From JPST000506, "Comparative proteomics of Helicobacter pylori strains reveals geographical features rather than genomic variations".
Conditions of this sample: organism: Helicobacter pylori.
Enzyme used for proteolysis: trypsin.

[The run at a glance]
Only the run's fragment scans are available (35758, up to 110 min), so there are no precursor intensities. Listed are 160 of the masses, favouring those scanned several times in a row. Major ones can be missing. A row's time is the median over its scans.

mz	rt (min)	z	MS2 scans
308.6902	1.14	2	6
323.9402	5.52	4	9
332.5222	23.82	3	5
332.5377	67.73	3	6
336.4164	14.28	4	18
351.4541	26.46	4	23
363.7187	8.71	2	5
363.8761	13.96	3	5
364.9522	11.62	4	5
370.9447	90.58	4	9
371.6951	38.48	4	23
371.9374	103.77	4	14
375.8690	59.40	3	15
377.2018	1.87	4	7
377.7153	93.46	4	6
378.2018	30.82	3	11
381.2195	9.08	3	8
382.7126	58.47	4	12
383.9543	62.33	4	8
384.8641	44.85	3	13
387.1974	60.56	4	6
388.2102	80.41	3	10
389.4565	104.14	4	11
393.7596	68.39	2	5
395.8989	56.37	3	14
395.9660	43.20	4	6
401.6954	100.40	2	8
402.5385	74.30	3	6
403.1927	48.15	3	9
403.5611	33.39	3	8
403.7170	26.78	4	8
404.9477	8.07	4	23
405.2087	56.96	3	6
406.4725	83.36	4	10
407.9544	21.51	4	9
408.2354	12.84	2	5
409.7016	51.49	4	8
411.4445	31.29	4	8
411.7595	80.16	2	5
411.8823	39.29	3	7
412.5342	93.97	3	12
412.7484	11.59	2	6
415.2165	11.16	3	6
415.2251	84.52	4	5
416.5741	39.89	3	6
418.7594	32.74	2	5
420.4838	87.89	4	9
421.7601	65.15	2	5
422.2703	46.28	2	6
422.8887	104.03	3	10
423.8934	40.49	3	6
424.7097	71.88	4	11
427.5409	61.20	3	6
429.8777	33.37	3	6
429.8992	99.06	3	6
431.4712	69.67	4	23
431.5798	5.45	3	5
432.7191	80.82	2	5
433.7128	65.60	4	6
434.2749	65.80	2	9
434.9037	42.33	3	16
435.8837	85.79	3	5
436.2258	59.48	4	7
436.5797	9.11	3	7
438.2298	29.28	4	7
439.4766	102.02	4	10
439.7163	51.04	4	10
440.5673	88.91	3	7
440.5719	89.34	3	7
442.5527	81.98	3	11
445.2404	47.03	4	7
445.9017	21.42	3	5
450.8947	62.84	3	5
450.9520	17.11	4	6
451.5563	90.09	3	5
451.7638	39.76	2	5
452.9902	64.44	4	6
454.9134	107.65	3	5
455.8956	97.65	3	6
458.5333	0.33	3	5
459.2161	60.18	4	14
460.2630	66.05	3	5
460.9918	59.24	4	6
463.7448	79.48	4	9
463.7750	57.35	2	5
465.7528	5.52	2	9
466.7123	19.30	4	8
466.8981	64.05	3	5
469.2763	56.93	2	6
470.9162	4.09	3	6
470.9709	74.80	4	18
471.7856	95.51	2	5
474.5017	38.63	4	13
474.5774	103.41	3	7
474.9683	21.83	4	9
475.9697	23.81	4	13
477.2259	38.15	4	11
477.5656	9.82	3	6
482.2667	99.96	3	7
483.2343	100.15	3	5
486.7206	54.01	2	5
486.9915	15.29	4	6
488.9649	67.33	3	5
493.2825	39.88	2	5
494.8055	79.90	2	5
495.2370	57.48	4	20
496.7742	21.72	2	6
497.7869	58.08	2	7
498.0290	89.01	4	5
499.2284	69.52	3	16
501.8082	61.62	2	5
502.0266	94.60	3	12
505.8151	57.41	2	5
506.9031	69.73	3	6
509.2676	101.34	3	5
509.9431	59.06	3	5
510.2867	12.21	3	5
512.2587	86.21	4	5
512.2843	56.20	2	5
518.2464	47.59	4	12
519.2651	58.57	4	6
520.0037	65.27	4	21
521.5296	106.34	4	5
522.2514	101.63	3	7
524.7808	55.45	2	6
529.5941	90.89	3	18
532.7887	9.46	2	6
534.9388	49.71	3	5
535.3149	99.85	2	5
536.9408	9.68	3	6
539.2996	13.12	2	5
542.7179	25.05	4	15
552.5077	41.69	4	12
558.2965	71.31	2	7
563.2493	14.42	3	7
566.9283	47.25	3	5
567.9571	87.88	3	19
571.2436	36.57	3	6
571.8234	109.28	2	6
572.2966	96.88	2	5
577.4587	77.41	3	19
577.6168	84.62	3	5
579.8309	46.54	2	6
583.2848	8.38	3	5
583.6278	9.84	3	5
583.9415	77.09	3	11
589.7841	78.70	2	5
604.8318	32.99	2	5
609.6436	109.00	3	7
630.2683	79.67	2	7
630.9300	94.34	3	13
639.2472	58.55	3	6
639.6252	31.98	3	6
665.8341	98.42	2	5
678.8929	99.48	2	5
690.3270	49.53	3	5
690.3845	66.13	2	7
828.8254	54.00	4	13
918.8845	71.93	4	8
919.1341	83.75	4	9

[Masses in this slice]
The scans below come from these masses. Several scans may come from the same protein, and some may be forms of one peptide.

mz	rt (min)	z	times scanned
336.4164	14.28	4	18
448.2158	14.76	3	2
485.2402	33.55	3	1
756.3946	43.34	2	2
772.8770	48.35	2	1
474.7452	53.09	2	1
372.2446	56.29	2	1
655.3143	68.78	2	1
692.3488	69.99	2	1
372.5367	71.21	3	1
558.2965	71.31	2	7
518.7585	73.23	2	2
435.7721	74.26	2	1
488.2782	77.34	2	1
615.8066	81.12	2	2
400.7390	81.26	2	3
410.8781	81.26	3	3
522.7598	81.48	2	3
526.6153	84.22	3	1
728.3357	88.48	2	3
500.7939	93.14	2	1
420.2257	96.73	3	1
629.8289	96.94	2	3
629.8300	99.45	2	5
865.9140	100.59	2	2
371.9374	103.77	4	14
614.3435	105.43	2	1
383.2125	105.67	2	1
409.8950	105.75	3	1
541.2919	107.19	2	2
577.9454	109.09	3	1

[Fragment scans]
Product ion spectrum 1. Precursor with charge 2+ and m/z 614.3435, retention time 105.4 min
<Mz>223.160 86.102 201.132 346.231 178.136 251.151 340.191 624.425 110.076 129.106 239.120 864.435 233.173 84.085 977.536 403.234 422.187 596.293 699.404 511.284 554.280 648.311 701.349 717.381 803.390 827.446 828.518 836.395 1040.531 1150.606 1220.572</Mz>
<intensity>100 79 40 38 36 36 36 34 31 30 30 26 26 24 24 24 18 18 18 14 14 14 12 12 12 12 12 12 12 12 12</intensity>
Proposed peptide: HILFLGGSQGAK (90%)
Assigned peaks:
403.234  y4
717.381  y8
977.536  y10
251.151  b2
223.160  a2

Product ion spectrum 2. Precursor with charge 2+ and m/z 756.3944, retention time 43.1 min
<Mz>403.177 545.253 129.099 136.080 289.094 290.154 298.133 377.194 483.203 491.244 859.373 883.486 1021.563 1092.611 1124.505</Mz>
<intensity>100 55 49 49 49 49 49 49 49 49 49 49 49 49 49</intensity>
Proposed peptide: APNHAVSFNDAIKK (60%)
Assigned peaks:
1021.563  y9
1092.611  y10
491.244  b5
1124.505  b11
403.177  b4-NH3

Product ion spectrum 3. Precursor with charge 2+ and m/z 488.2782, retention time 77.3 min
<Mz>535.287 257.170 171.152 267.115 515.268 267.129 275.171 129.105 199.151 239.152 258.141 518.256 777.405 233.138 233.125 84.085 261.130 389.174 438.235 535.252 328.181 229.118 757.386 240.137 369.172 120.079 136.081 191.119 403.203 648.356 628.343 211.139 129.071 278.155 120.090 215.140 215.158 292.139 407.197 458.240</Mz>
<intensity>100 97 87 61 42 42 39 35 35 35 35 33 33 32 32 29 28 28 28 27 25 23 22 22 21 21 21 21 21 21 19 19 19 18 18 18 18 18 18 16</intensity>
Proposed peptide: VVEIPYQK (98%)
Assigned peaks:
275.171  y2
438.235  y3
535.287  y4
777.405  y6
328.181  b3
258.141  y2-NH3
518.256  y4-NH3
171.152  a2

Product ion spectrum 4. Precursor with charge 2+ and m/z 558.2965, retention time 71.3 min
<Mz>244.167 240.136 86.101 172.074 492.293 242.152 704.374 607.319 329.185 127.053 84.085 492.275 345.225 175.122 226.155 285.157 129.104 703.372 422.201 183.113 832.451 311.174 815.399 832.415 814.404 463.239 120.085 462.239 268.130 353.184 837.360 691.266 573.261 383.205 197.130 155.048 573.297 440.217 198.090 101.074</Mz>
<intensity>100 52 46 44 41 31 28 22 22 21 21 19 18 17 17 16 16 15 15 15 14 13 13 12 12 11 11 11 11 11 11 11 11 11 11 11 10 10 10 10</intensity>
Proposed peptide: GNIQIQSMPK (99%)
Assigned peaks:
244.167  y2
462.239  y4
703.372  y6
172.074  b2
285.157  b3
129.104  y1-H2O
226.155  y2-H2O
573.261  y5-NH3
814.404  y7-NH3
268.130  b3-NH3
311.174  int. IQS-H2O
329.185  int. IQS

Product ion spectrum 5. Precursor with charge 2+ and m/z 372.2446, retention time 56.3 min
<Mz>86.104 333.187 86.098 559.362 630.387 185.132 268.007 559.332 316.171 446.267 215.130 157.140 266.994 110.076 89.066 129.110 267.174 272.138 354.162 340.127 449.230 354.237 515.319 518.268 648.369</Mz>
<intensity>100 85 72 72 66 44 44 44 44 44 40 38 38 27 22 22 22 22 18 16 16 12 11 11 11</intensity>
Proposed peptide: IAIITGR (80%)
Assigned peaks:
333.187  y3
446.267  y4
559.362  y5
630.387  y6
185.132  b2
215.130  y4-NH3++
86.098  imm(L/I)

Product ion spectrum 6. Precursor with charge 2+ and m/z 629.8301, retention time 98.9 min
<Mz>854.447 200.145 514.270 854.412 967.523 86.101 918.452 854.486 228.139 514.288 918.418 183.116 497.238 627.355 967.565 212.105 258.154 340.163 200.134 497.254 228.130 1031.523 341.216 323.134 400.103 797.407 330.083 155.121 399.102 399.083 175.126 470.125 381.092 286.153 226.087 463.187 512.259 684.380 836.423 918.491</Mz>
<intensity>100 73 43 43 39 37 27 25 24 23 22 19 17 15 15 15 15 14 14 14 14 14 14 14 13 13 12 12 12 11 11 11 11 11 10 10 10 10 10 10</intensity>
Proposed peptide: NLIGSM(ox)LPNQR (90%)
Assigned peaks:
514.270  y4
627.355  y5
1031.523  y9
341.216  b3
286.153  y2-NH3
854.447  y8-CH4SO
967.523  y9-CH4SO

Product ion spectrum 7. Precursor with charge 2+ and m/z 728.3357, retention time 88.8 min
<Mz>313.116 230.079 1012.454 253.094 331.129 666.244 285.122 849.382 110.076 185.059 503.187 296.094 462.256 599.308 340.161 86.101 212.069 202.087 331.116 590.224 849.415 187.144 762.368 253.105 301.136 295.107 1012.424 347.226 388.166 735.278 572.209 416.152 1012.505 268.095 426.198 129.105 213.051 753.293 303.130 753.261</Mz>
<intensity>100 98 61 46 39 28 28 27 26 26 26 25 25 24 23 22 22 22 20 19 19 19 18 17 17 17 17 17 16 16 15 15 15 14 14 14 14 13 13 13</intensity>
Proposed peptide: DNTIYSYHDSIK (99%)
Assigned peaks:
347.226  y3
462.256  y4
599.308  y5
762.368  y6
849.415  y7
1012.454  y8
230.079  b2
331.129  b3
212.069  b2-H2O
213.051  b2-NH3
313.116  b3-H2O
426.198  b4-H2O
590.224  b10-NH3++
303.130  a3
253.094  int. HD
416.152  int. YHD
503.187  int. SYHD

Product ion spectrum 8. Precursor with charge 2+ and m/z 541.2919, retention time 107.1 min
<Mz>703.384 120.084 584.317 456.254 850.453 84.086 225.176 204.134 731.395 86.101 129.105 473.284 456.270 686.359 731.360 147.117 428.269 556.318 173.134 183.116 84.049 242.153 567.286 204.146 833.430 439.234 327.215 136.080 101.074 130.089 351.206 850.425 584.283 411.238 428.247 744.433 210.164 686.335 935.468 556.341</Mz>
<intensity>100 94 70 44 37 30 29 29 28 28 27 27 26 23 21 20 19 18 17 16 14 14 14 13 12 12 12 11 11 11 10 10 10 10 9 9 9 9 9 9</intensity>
Proposed peptide: RLGEQFFGK (99%)
Assigned peaks:
204.134  y2
351.206  y3
327.215  b3
456.254  b4
584.317  b5
731.395  b6
935.468  b8
439.234  b4-NH3
567.286  b5-NH3
556.318  a5

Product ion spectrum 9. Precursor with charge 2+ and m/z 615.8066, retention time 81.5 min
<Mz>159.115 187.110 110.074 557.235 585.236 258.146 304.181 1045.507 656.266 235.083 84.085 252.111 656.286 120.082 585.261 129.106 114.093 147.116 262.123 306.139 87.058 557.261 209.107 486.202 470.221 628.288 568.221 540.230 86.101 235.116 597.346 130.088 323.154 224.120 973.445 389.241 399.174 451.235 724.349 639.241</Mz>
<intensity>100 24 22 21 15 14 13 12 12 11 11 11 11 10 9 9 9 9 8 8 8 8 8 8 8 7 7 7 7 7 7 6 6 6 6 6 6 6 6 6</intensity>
Proposed peptide: SVADFNHALEK (90%)
Assigned peaks:
389.241  y3
597.346  y5
187.110  b2
258.146  b3
130.088  y1-NH3
159.115  a2
399.174  int. FNH
120.082  imm(F)

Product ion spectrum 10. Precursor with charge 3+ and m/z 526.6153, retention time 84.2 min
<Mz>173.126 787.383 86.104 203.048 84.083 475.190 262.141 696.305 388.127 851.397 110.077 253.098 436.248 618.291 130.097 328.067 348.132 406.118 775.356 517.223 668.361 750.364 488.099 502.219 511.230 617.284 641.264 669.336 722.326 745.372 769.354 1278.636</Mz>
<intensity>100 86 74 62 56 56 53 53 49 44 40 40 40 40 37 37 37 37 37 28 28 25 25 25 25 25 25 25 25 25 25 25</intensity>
Proposed peptide: no peptide assigned

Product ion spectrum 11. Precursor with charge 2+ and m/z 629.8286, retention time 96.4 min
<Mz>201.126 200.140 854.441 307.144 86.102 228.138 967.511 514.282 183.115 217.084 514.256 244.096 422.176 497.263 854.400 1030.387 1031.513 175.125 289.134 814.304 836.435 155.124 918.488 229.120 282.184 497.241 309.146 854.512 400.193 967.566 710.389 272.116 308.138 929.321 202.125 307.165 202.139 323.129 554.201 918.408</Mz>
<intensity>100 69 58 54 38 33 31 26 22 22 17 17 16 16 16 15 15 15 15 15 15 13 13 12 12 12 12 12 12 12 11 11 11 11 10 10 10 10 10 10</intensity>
Proposed peptide: NLIGSM(ox)LPNQR (60%)
Assigned peaks:
514.282  y4
1031.513  y9
228.138  b2
400.193  y3-NH3
497.241  y4-NH3
200.140  a2

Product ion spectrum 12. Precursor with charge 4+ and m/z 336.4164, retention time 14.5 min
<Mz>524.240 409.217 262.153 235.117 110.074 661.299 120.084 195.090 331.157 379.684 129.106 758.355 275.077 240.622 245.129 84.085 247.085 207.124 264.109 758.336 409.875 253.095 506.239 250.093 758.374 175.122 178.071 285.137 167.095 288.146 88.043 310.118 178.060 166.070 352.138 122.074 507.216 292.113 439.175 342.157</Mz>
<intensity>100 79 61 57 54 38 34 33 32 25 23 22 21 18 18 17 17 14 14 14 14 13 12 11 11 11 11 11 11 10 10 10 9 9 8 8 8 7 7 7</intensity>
Proposed peptide: DGHFKPHDFSR (99%)
Assigned peaks:
262.153  y2
409.217  y3
524.240  y4
661.299  y5
331.157  y5++
758.355  y6
379.684  y6++
409.875  y10+++
310.118  b3
245.129  y2-NH3
506.239  y4-H2O
507.216  y4-NH3
439.175  b4-H2O
253.095  int. HD
285.137  int. HF
342.157  int. GHF
110.074  imm(H)
120.084  imm(F)

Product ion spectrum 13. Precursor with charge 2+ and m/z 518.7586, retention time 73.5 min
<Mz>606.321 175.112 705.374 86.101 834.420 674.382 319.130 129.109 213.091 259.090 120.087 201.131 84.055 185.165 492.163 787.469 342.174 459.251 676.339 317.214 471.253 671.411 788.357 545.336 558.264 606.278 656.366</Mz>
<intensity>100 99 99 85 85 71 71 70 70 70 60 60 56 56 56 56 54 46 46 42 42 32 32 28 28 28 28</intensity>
Proposed peptide: TTEVFFHR (98%)
Assigned peaks:
459.251  y3
606.321  y4
705.374  y5
834.420  y6

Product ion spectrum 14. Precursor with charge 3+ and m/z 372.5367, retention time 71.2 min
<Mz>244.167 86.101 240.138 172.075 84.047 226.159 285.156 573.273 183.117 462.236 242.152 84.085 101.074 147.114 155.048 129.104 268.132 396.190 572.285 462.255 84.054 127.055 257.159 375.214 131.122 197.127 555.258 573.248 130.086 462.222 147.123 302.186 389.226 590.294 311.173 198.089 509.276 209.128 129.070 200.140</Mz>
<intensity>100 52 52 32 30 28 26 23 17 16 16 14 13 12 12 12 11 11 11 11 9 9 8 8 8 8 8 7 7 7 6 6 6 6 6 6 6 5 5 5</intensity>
Same neutral mass as scan 4, at another charge and at about the same time. Recurring here: that scan's b3, y2 and y4.
Proposed peptide: GNIQIQSMPK (99%)
Assigned peaks:
147.114  y1
244.167  y2
462.236  y4
590.294  y5
285.156  b3
129.104  y1-H2O
130.086  y1-NH3
572.285  y5-H2O
573.273  y5-NH3
155.048  b2-NH3
268.132  b3-NH3
396.190  b4-NH3
509.276  b5-NH3
257.159  a3

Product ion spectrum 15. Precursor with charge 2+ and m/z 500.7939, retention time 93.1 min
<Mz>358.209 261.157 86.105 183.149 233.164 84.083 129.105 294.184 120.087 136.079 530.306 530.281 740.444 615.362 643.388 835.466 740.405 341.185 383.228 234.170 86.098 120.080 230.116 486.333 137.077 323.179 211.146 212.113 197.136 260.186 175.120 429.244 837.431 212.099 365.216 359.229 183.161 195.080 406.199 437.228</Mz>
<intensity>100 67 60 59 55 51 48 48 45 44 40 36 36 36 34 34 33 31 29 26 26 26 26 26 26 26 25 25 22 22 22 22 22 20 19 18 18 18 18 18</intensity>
Proposed peptide: FIPITAPNK (95%)
Assigned peaks:
429.244  y4
261.157  b2
358.209  b3
643.388  b6
740.444  b7
341.185  y3-NH3
233.164  a2
383.228  int. PITA
86.098  imm(L/I)
120.080  imm(F)

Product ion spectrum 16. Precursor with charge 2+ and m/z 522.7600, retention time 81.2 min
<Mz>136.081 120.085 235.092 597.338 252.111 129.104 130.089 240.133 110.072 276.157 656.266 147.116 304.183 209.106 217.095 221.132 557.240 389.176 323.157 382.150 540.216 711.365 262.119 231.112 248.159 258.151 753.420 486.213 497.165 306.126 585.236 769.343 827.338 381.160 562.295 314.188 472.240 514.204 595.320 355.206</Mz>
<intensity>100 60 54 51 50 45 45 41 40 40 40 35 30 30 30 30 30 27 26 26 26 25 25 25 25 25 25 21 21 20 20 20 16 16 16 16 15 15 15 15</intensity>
Proposed peptide: ADFNHALEK (99%)
Assigned peaks:
276.157  y2
597.338  y5
711.365  y6
585.236  b5
656.266  b6
769.343  b7
557.240  a5
110.072  imm(H)

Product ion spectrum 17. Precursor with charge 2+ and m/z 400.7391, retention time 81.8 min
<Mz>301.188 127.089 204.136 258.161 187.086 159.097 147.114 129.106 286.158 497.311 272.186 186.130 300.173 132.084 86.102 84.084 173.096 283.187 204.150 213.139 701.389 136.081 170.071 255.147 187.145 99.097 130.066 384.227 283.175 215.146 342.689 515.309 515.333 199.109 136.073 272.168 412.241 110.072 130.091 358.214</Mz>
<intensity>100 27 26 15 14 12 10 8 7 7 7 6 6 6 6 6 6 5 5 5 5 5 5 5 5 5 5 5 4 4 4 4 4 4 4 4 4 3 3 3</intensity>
Proposed peptide: VWLTPGK (95%)
Assigned peaks:
147.114  y1
204.136  y2
301.188  y3
515.309  y5
258.161  y5++
701.389  y6
286.158  b2
283.175  y3-H2O
384.227  y4-H2O
497.311  y5-H2O
342.689  y6-NH3++
199.109  int. TP
300.173  int. WL

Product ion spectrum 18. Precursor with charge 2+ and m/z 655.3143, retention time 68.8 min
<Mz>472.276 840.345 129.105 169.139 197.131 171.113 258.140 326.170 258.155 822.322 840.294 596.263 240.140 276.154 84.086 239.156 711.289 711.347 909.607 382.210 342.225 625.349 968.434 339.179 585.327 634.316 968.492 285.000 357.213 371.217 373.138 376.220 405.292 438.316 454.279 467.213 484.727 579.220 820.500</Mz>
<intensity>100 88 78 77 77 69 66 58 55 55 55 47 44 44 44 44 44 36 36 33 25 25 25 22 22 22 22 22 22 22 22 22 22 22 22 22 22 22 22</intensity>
Proposed peptide: LDLKEDEYER (90%)
Assigned peaks:
596.263  y4
711.289  y5
840.345  y6
968.434  y7
484.727  y7++
822.322  y6-H2O

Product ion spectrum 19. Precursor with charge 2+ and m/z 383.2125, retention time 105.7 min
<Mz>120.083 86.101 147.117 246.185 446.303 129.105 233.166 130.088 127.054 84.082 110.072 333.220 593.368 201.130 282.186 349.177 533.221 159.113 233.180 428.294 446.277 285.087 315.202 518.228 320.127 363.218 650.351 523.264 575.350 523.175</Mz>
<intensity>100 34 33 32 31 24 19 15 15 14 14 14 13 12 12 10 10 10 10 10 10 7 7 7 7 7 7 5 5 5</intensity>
Proposed peptide: DGFLSVK (99%)
Assigned peaks:
147.117  y1
246.185  y2
333.220  y3
446.303  y4
593.368  y5
320.127  b3
129.105  y1-H2O
130.088  y1-NH3
315.202  y3-H2O
428.294  y4-H2O
575.350  y5-H2O
84.082  imm(K-NH3)
120.083  imm(F)

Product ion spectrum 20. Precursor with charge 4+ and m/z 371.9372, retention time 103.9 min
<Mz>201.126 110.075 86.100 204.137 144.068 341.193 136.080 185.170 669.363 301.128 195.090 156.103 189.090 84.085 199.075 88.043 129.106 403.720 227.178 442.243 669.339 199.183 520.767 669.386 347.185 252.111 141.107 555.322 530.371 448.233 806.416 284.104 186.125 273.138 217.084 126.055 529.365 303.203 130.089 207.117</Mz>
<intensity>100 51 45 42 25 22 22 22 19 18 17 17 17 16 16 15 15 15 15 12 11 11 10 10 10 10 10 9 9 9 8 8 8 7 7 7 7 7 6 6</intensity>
Proposed peptide: DIDTAYHNLTHGK (99%)
Assigned peaks:
204.137  y2
341.193  y3
442.243  y4
555.322  y5
669.363  y6
806.416  y7
403.720  y7++
520.767  y9++
186.125  y2-H2O
201.126  a2

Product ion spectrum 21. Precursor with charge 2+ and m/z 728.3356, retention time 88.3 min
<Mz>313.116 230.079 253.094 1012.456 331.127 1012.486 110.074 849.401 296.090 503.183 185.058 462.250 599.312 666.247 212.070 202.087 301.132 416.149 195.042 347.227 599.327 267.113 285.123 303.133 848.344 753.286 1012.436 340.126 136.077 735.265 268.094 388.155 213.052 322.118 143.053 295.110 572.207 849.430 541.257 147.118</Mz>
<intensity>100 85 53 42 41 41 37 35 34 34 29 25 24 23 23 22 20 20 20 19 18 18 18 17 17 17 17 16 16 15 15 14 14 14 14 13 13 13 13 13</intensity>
Same precursor as scan 7. Shared peaks include that scan's b2, b3, y3, y4, y5 and y7.
Proposed peptide: DNTIYSYHDSIK (99%)
Assigned peaks:
347.227  y3
462.250  y4
599.312  y5
849.401  y7
1012.486  y8
230.079  b2
331.127  b3
212.070  b2-H2O
213.052  b2-NH3
313.116  b3-H2O
303.133  a3
253.094  int. HD
340.126  int. HDS
503.183  int. SYHD
110.074  imm(H)
136.077  imm(Y)

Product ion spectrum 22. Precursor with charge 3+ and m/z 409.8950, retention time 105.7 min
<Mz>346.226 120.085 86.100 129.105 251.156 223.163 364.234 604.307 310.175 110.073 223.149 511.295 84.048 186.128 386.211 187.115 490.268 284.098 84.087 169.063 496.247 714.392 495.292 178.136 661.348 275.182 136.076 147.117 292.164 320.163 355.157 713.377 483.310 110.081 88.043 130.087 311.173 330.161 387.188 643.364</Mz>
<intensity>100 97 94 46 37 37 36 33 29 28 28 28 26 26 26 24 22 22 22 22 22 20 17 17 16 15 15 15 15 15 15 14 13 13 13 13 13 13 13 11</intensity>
Proposed peptide: HILFLGGSQGAK (90%)
Assigned peaks:
490.268  y5
604.307  y7
364.234  b3
511.295  b4
130.087  y1-NH3
386.211  y4-NH3
346.226  b3-H2O
483.310  a4
110.073  imm(H)

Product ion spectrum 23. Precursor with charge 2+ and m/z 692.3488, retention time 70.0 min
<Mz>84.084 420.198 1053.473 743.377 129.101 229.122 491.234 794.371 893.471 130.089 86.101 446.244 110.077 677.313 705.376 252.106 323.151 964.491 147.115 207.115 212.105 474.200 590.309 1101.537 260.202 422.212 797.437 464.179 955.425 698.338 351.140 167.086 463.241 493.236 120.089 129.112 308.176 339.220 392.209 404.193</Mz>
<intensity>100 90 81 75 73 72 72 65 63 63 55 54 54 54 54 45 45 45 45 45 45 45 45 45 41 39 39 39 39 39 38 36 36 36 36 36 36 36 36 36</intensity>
Proposed peptide: APNHAVSFNDAIK (99%)
Assigned peaks:
147.115  y1
260.202  y2
893.471  y8
964.491  y9
420.198  b4
491.234  b5
590.309  b6
1053.473  b10
129.101  y1-H2O
404.193  b8-NH3++
463.241  a5
422.212  int. NHAV
464.179  int. SFND

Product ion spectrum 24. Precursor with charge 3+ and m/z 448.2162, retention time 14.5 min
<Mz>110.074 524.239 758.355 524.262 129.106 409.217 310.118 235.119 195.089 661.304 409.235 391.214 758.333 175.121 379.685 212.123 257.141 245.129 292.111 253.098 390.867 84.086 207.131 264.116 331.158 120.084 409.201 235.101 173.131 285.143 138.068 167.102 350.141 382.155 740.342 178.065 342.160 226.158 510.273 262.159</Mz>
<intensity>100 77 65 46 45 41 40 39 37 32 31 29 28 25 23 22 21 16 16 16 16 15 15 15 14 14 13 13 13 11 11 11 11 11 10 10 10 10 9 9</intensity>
Same neutral mass as scan 12, at another charge and at about the same time. The peaks in common include that scan's b3, y3, y4, y5, y5++, y6 and y6++.
Proposed peptide: DGHFKPHDFSR (99%)
Assigned peaks:
175.121  y1
409.217  y3
524.239  y4
661.304  y5
331.158  y5++
758.355  y6
379.685  y6++
390.867  y9+++
310.118  b3
245.129  y2-NH3
391.214  y3-H2O
740.342  y6-H2O
195.089  int. GH
235.119  int. PH
110.074  imm(H)
120.084  imm(F)

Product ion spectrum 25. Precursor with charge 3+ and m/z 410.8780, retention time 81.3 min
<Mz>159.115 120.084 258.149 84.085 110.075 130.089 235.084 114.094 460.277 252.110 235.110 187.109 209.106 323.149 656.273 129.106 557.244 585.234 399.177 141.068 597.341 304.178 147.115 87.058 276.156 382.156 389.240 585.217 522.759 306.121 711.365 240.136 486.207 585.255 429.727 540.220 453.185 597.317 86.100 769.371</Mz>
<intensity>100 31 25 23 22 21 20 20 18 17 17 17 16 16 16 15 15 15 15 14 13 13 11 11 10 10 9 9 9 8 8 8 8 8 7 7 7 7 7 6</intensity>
The same neutral mass as scan 9, in a different charge state and at about the same time. Recurring here: that scan's b2, b3, y3 and y5.
Proposed peptide: SVADFNHALEK (99%)
Assigned peaks:
147.115  y1
276.156  y2
389.240  y3
460.277  y4
597.341  y5
711.365  y6
429.727  y7++
522.759  y9++
187.109  b2
258.149  b3
240.136  b3-H2O
159.115  a2
252.110  int. NH
323.149  int. NHA
399.177  int. FNH
120.084  imm(F)

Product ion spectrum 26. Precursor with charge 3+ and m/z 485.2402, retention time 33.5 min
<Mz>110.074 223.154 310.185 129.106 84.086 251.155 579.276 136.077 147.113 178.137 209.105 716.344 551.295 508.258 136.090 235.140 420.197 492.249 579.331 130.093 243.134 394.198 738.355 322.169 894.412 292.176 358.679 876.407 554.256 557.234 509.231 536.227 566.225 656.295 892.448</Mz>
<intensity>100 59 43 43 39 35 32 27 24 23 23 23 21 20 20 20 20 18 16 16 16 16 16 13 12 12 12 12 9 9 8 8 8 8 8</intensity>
Proposed peptide: HIEQAHALEDYK (99%)
Assigned peaks:
147.113  y1
554.256  y4
738.355  y6
251.155  b2
508.258  b4
716.344  b6
358.679  b6++
394.198  b7++
536.227  y4-H2O
223.154  a2
209.105  int. AH
243.134  int. IE
110.074  imm(H)
136.077  imm(Y)

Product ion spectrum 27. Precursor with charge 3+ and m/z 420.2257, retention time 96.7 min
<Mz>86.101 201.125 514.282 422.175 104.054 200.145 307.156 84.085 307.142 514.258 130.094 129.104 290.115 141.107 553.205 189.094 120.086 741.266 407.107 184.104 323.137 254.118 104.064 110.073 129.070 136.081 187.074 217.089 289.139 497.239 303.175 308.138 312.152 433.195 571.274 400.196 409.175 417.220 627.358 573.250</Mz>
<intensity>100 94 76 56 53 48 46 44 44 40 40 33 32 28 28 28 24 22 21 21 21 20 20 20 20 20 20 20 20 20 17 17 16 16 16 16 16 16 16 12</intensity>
Proposed peptide: NLIGSM(ox)LPNQR (90%)
Assigned peaks:
303.175  y2
417.220  y3
514.282  y4
627.358  y5
400.196  y3-NH3
497.239  y4-NH3
104.054  imm(M)

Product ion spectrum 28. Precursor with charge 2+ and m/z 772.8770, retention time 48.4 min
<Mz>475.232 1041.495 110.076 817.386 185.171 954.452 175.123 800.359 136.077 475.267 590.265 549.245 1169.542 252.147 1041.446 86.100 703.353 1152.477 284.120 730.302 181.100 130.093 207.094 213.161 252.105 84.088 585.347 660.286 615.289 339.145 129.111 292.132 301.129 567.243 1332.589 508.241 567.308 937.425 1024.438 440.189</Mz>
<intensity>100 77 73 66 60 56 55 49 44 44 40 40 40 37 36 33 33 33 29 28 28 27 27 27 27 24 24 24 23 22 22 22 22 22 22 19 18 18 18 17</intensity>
Proposed peptide: LVYQSHNIDYHR (99%)
Assigned peaks:
475.232  y3
590.265  y4
703.353  y5
817.386  y6
954.452  y7
1041.495  y8
1169.542  y9
1332.589  y10
213.161  b2
800.359  y6-NH3
937.425  y7-NH3
301.129  int. YH
136.077  imm(Y)

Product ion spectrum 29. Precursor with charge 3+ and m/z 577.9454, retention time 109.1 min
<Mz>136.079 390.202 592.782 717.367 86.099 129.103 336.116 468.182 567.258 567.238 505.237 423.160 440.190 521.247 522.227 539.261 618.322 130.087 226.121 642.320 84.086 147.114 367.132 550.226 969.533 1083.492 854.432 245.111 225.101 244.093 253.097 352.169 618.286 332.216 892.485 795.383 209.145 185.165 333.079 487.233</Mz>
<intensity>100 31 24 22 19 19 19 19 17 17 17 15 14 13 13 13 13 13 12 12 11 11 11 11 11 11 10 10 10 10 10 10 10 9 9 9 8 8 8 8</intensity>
Proposed peptide: DGYIVTN(deam)NHVIDGADK (55%); or DGYIVTNN(deam)HVIDGADK (45%)
Assigned peaks for the first candidate:
147.114  y1
390.202  y4
717.367  y7
854.432  y8
1083.492  y10
592.782  y11++
642.320  y12++
336.116  b3
129.103  y1-H2O
130.087  y1-NH3
245.111  y2-NH3
244.093  int. DGA
468.182  int. TN(deam)NH

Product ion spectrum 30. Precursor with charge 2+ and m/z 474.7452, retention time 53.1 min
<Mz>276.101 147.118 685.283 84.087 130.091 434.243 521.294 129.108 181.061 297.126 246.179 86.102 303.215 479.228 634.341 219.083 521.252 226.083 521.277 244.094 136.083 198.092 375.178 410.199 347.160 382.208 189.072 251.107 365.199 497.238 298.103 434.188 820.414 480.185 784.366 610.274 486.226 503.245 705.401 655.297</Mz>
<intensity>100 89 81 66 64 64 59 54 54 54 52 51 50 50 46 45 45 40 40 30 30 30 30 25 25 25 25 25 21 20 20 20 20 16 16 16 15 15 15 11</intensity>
Proposed peptide: QDALSMGVK (99%)
Assigned peaks:
246.179  y2
434.243  y4
521.277  y5
705.401  y7
820.414  y8
244.094  b2
226.083  b2-H2O
298.103  b3-NH3
410.199  b4-H2O
497.238  b5-H2O
784.366  b8-H2O
276.101  int. SMG

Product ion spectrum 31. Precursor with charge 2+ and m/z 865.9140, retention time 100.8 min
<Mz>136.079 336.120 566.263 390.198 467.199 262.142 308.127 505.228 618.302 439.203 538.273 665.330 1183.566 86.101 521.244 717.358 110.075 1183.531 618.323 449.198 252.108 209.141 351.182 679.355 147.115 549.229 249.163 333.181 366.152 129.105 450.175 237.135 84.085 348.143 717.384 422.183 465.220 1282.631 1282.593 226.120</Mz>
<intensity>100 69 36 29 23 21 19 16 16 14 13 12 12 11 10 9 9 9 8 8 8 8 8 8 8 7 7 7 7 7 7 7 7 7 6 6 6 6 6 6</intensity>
Proposed peptide: DGYIVTNNHVIDGADK (99%)
Assigned peaks:
147.115  y1
262.142  y2
333.181  y3
390.198  y4
505.228  y5
618.302  y6
717.384  y7
1183.566  y11
1282.631  y12
336.120  b3
449.198  b4
308.127  a3
366.152  int. NNH
465.220  int. NNHV
467.199  int. TNNH

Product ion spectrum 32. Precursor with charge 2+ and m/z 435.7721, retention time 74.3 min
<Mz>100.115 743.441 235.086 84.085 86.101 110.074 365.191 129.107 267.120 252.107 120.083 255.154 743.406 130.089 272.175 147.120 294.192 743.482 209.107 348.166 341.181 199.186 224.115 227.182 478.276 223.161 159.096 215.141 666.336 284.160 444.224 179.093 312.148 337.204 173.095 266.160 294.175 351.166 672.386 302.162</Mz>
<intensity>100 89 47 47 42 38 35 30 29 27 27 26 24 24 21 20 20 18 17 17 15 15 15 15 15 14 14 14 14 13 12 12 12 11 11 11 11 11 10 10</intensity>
Proposed peptide: NHILVFK (75%)
Assigned peaks:
252.107  b2
365.191  b3
478.276  b4
130.089  y1-NH3
235.086  b2-NH3
348.166  b3-NH3
224.115  a2
337.204  a3
110.074  imm(H)
120.083  imm(F)

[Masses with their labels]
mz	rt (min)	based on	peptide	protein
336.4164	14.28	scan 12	DGHFKPHDFSR	NAD(P)-dependent alcohol dehydrogenase (A0AB74KLY0)
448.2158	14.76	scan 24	DGHFKPHDFSR	NAD(P)-dependent alcohol dehydrogenase (A0AB74KLY0)
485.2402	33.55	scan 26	HIEQAHALEDYK	pyrD
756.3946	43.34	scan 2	APNHAVSFNDAIKK (uncertain)	gltX1, if the peptide is right
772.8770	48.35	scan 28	LVYQSHNIDYHR	gltX1
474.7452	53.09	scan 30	QDALSMGVK	NAD(P)-dependent alcohol dehydrogenase (A0AB74KLY0)
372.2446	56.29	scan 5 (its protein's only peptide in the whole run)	IAIITGR (uncertain)	3-deoxy-D-manno-octulosonate 8-phosphate phosphatase KdsC (A0AAE5P0S6), if the peptide is right (rests on one peptide)
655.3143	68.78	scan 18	LDLKEDEYER	recN
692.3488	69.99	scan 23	APNHAVSFNDAIK	gltX1
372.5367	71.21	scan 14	GNIQIQSMPK	Do family serine endopeptidase (A0A7K1NYY1)
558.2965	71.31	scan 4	GNIQIQSMPK	Do family serine endopeptidase (A0A7K1NYY1)
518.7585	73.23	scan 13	TTEVFFHR	queA
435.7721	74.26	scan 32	NHILVFK (uncertain)	recN, if the peptide is right
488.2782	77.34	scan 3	VVEIPYQK	S-adenosyl-l-methionine hydroxide adenosyltransferase family protein (A0AAE7APB3)
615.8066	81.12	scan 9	SVADFNHALEK	Do family serine endopeptidase (A0A7K1NYY1)
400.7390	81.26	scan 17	VWLTPGK	rpsI
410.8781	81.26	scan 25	SVADFNHALEK	Do family serine endopeptidase (A0A7K1NYY1)
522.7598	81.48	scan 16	ADFNHALEK	Do family serine endopeptidase (A0A7K1NYY1)
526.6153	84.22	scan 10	unlabelled	-
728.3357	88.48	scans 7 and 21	DNTIYSYHDSIK	a variant or close relative of Do family serine endopeptidase (A0A7K1NYY1)
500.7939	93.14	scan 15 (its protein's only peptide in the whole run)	FIPITAPNK	Glycosyltransferase family 9 protein (A0ABD7CC11) (rests on one peptide)
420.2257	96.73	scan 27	NLIGSM(ox)LPNQR	Do family serine endopeptidase (A0A7K1NYY1)
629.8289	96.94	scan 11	NLIGSM(ox)LPNQR (uncertain)	Do family serine endopeptidase (A0A7K1NYY1), if the peptide is right
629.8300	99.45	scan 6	NLIGSM(ox)LPNQR	Do family serine endopeptidase (A0A7K1NYY1)
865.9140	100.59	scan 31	DGYIVTNNHVIDGADK	Do family serine endopeptidase (A0A7K1NYY1)
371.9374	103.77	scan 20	DIDTAYHNLTHGK	NAD(P)-dependent alcohol dehydrogenase (A0AB74KLY0)
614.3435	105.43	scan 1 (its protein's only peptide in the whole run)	HILFLGGSQGAK	murG (rests on one peptide)
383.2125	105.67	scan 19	DGFLSVK	pyrD
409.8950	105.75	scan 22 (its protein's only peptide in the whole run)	HILFLGGSQGAK	murG (rests on one peptide)
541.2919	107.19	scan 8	RLGEQFFGK	Amino acid ABC transporter substrate-binding protein (A0AAE7P9K7)
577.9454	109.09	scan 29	DGYIVTN(deam)NHVIDGADK (site uncertain)	Do family serine endopeptidase (A0A7K1NYY1)

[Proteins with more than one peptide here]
- Scans 4, 6, 7, 9, 14, 16, 21, 25, 27, 29 and 31: 6 peptides of Do family serine endopeptidase (F7218_01640, A0A7K1NYY1) or of its close relatives. Scan 11 may belong here too.
- Scans 12, 20, 24 and 30: 3 peptides of NAD(P)-dependent alcohol dehydrogenase (EGM89_04735, A0AB74KLY0). These scans cover residues 14-24, 214-222 and 322-334 of its 348 residues.
- Scans 19 and 26: 2 peptides of Dihydroorotate dehydrogenase (quinone) (pyrD, O25655). These scans cover residues 151-162 and 337-343 of its 351 residues.
- Scans 23 and 28: 2 peptides of Glutamate--tRNA ligase (gltX1, A0AAD1DEE9). These scans cover residues 68-79 and 138-150 of its 439 residues. Scan 2 may belong here too.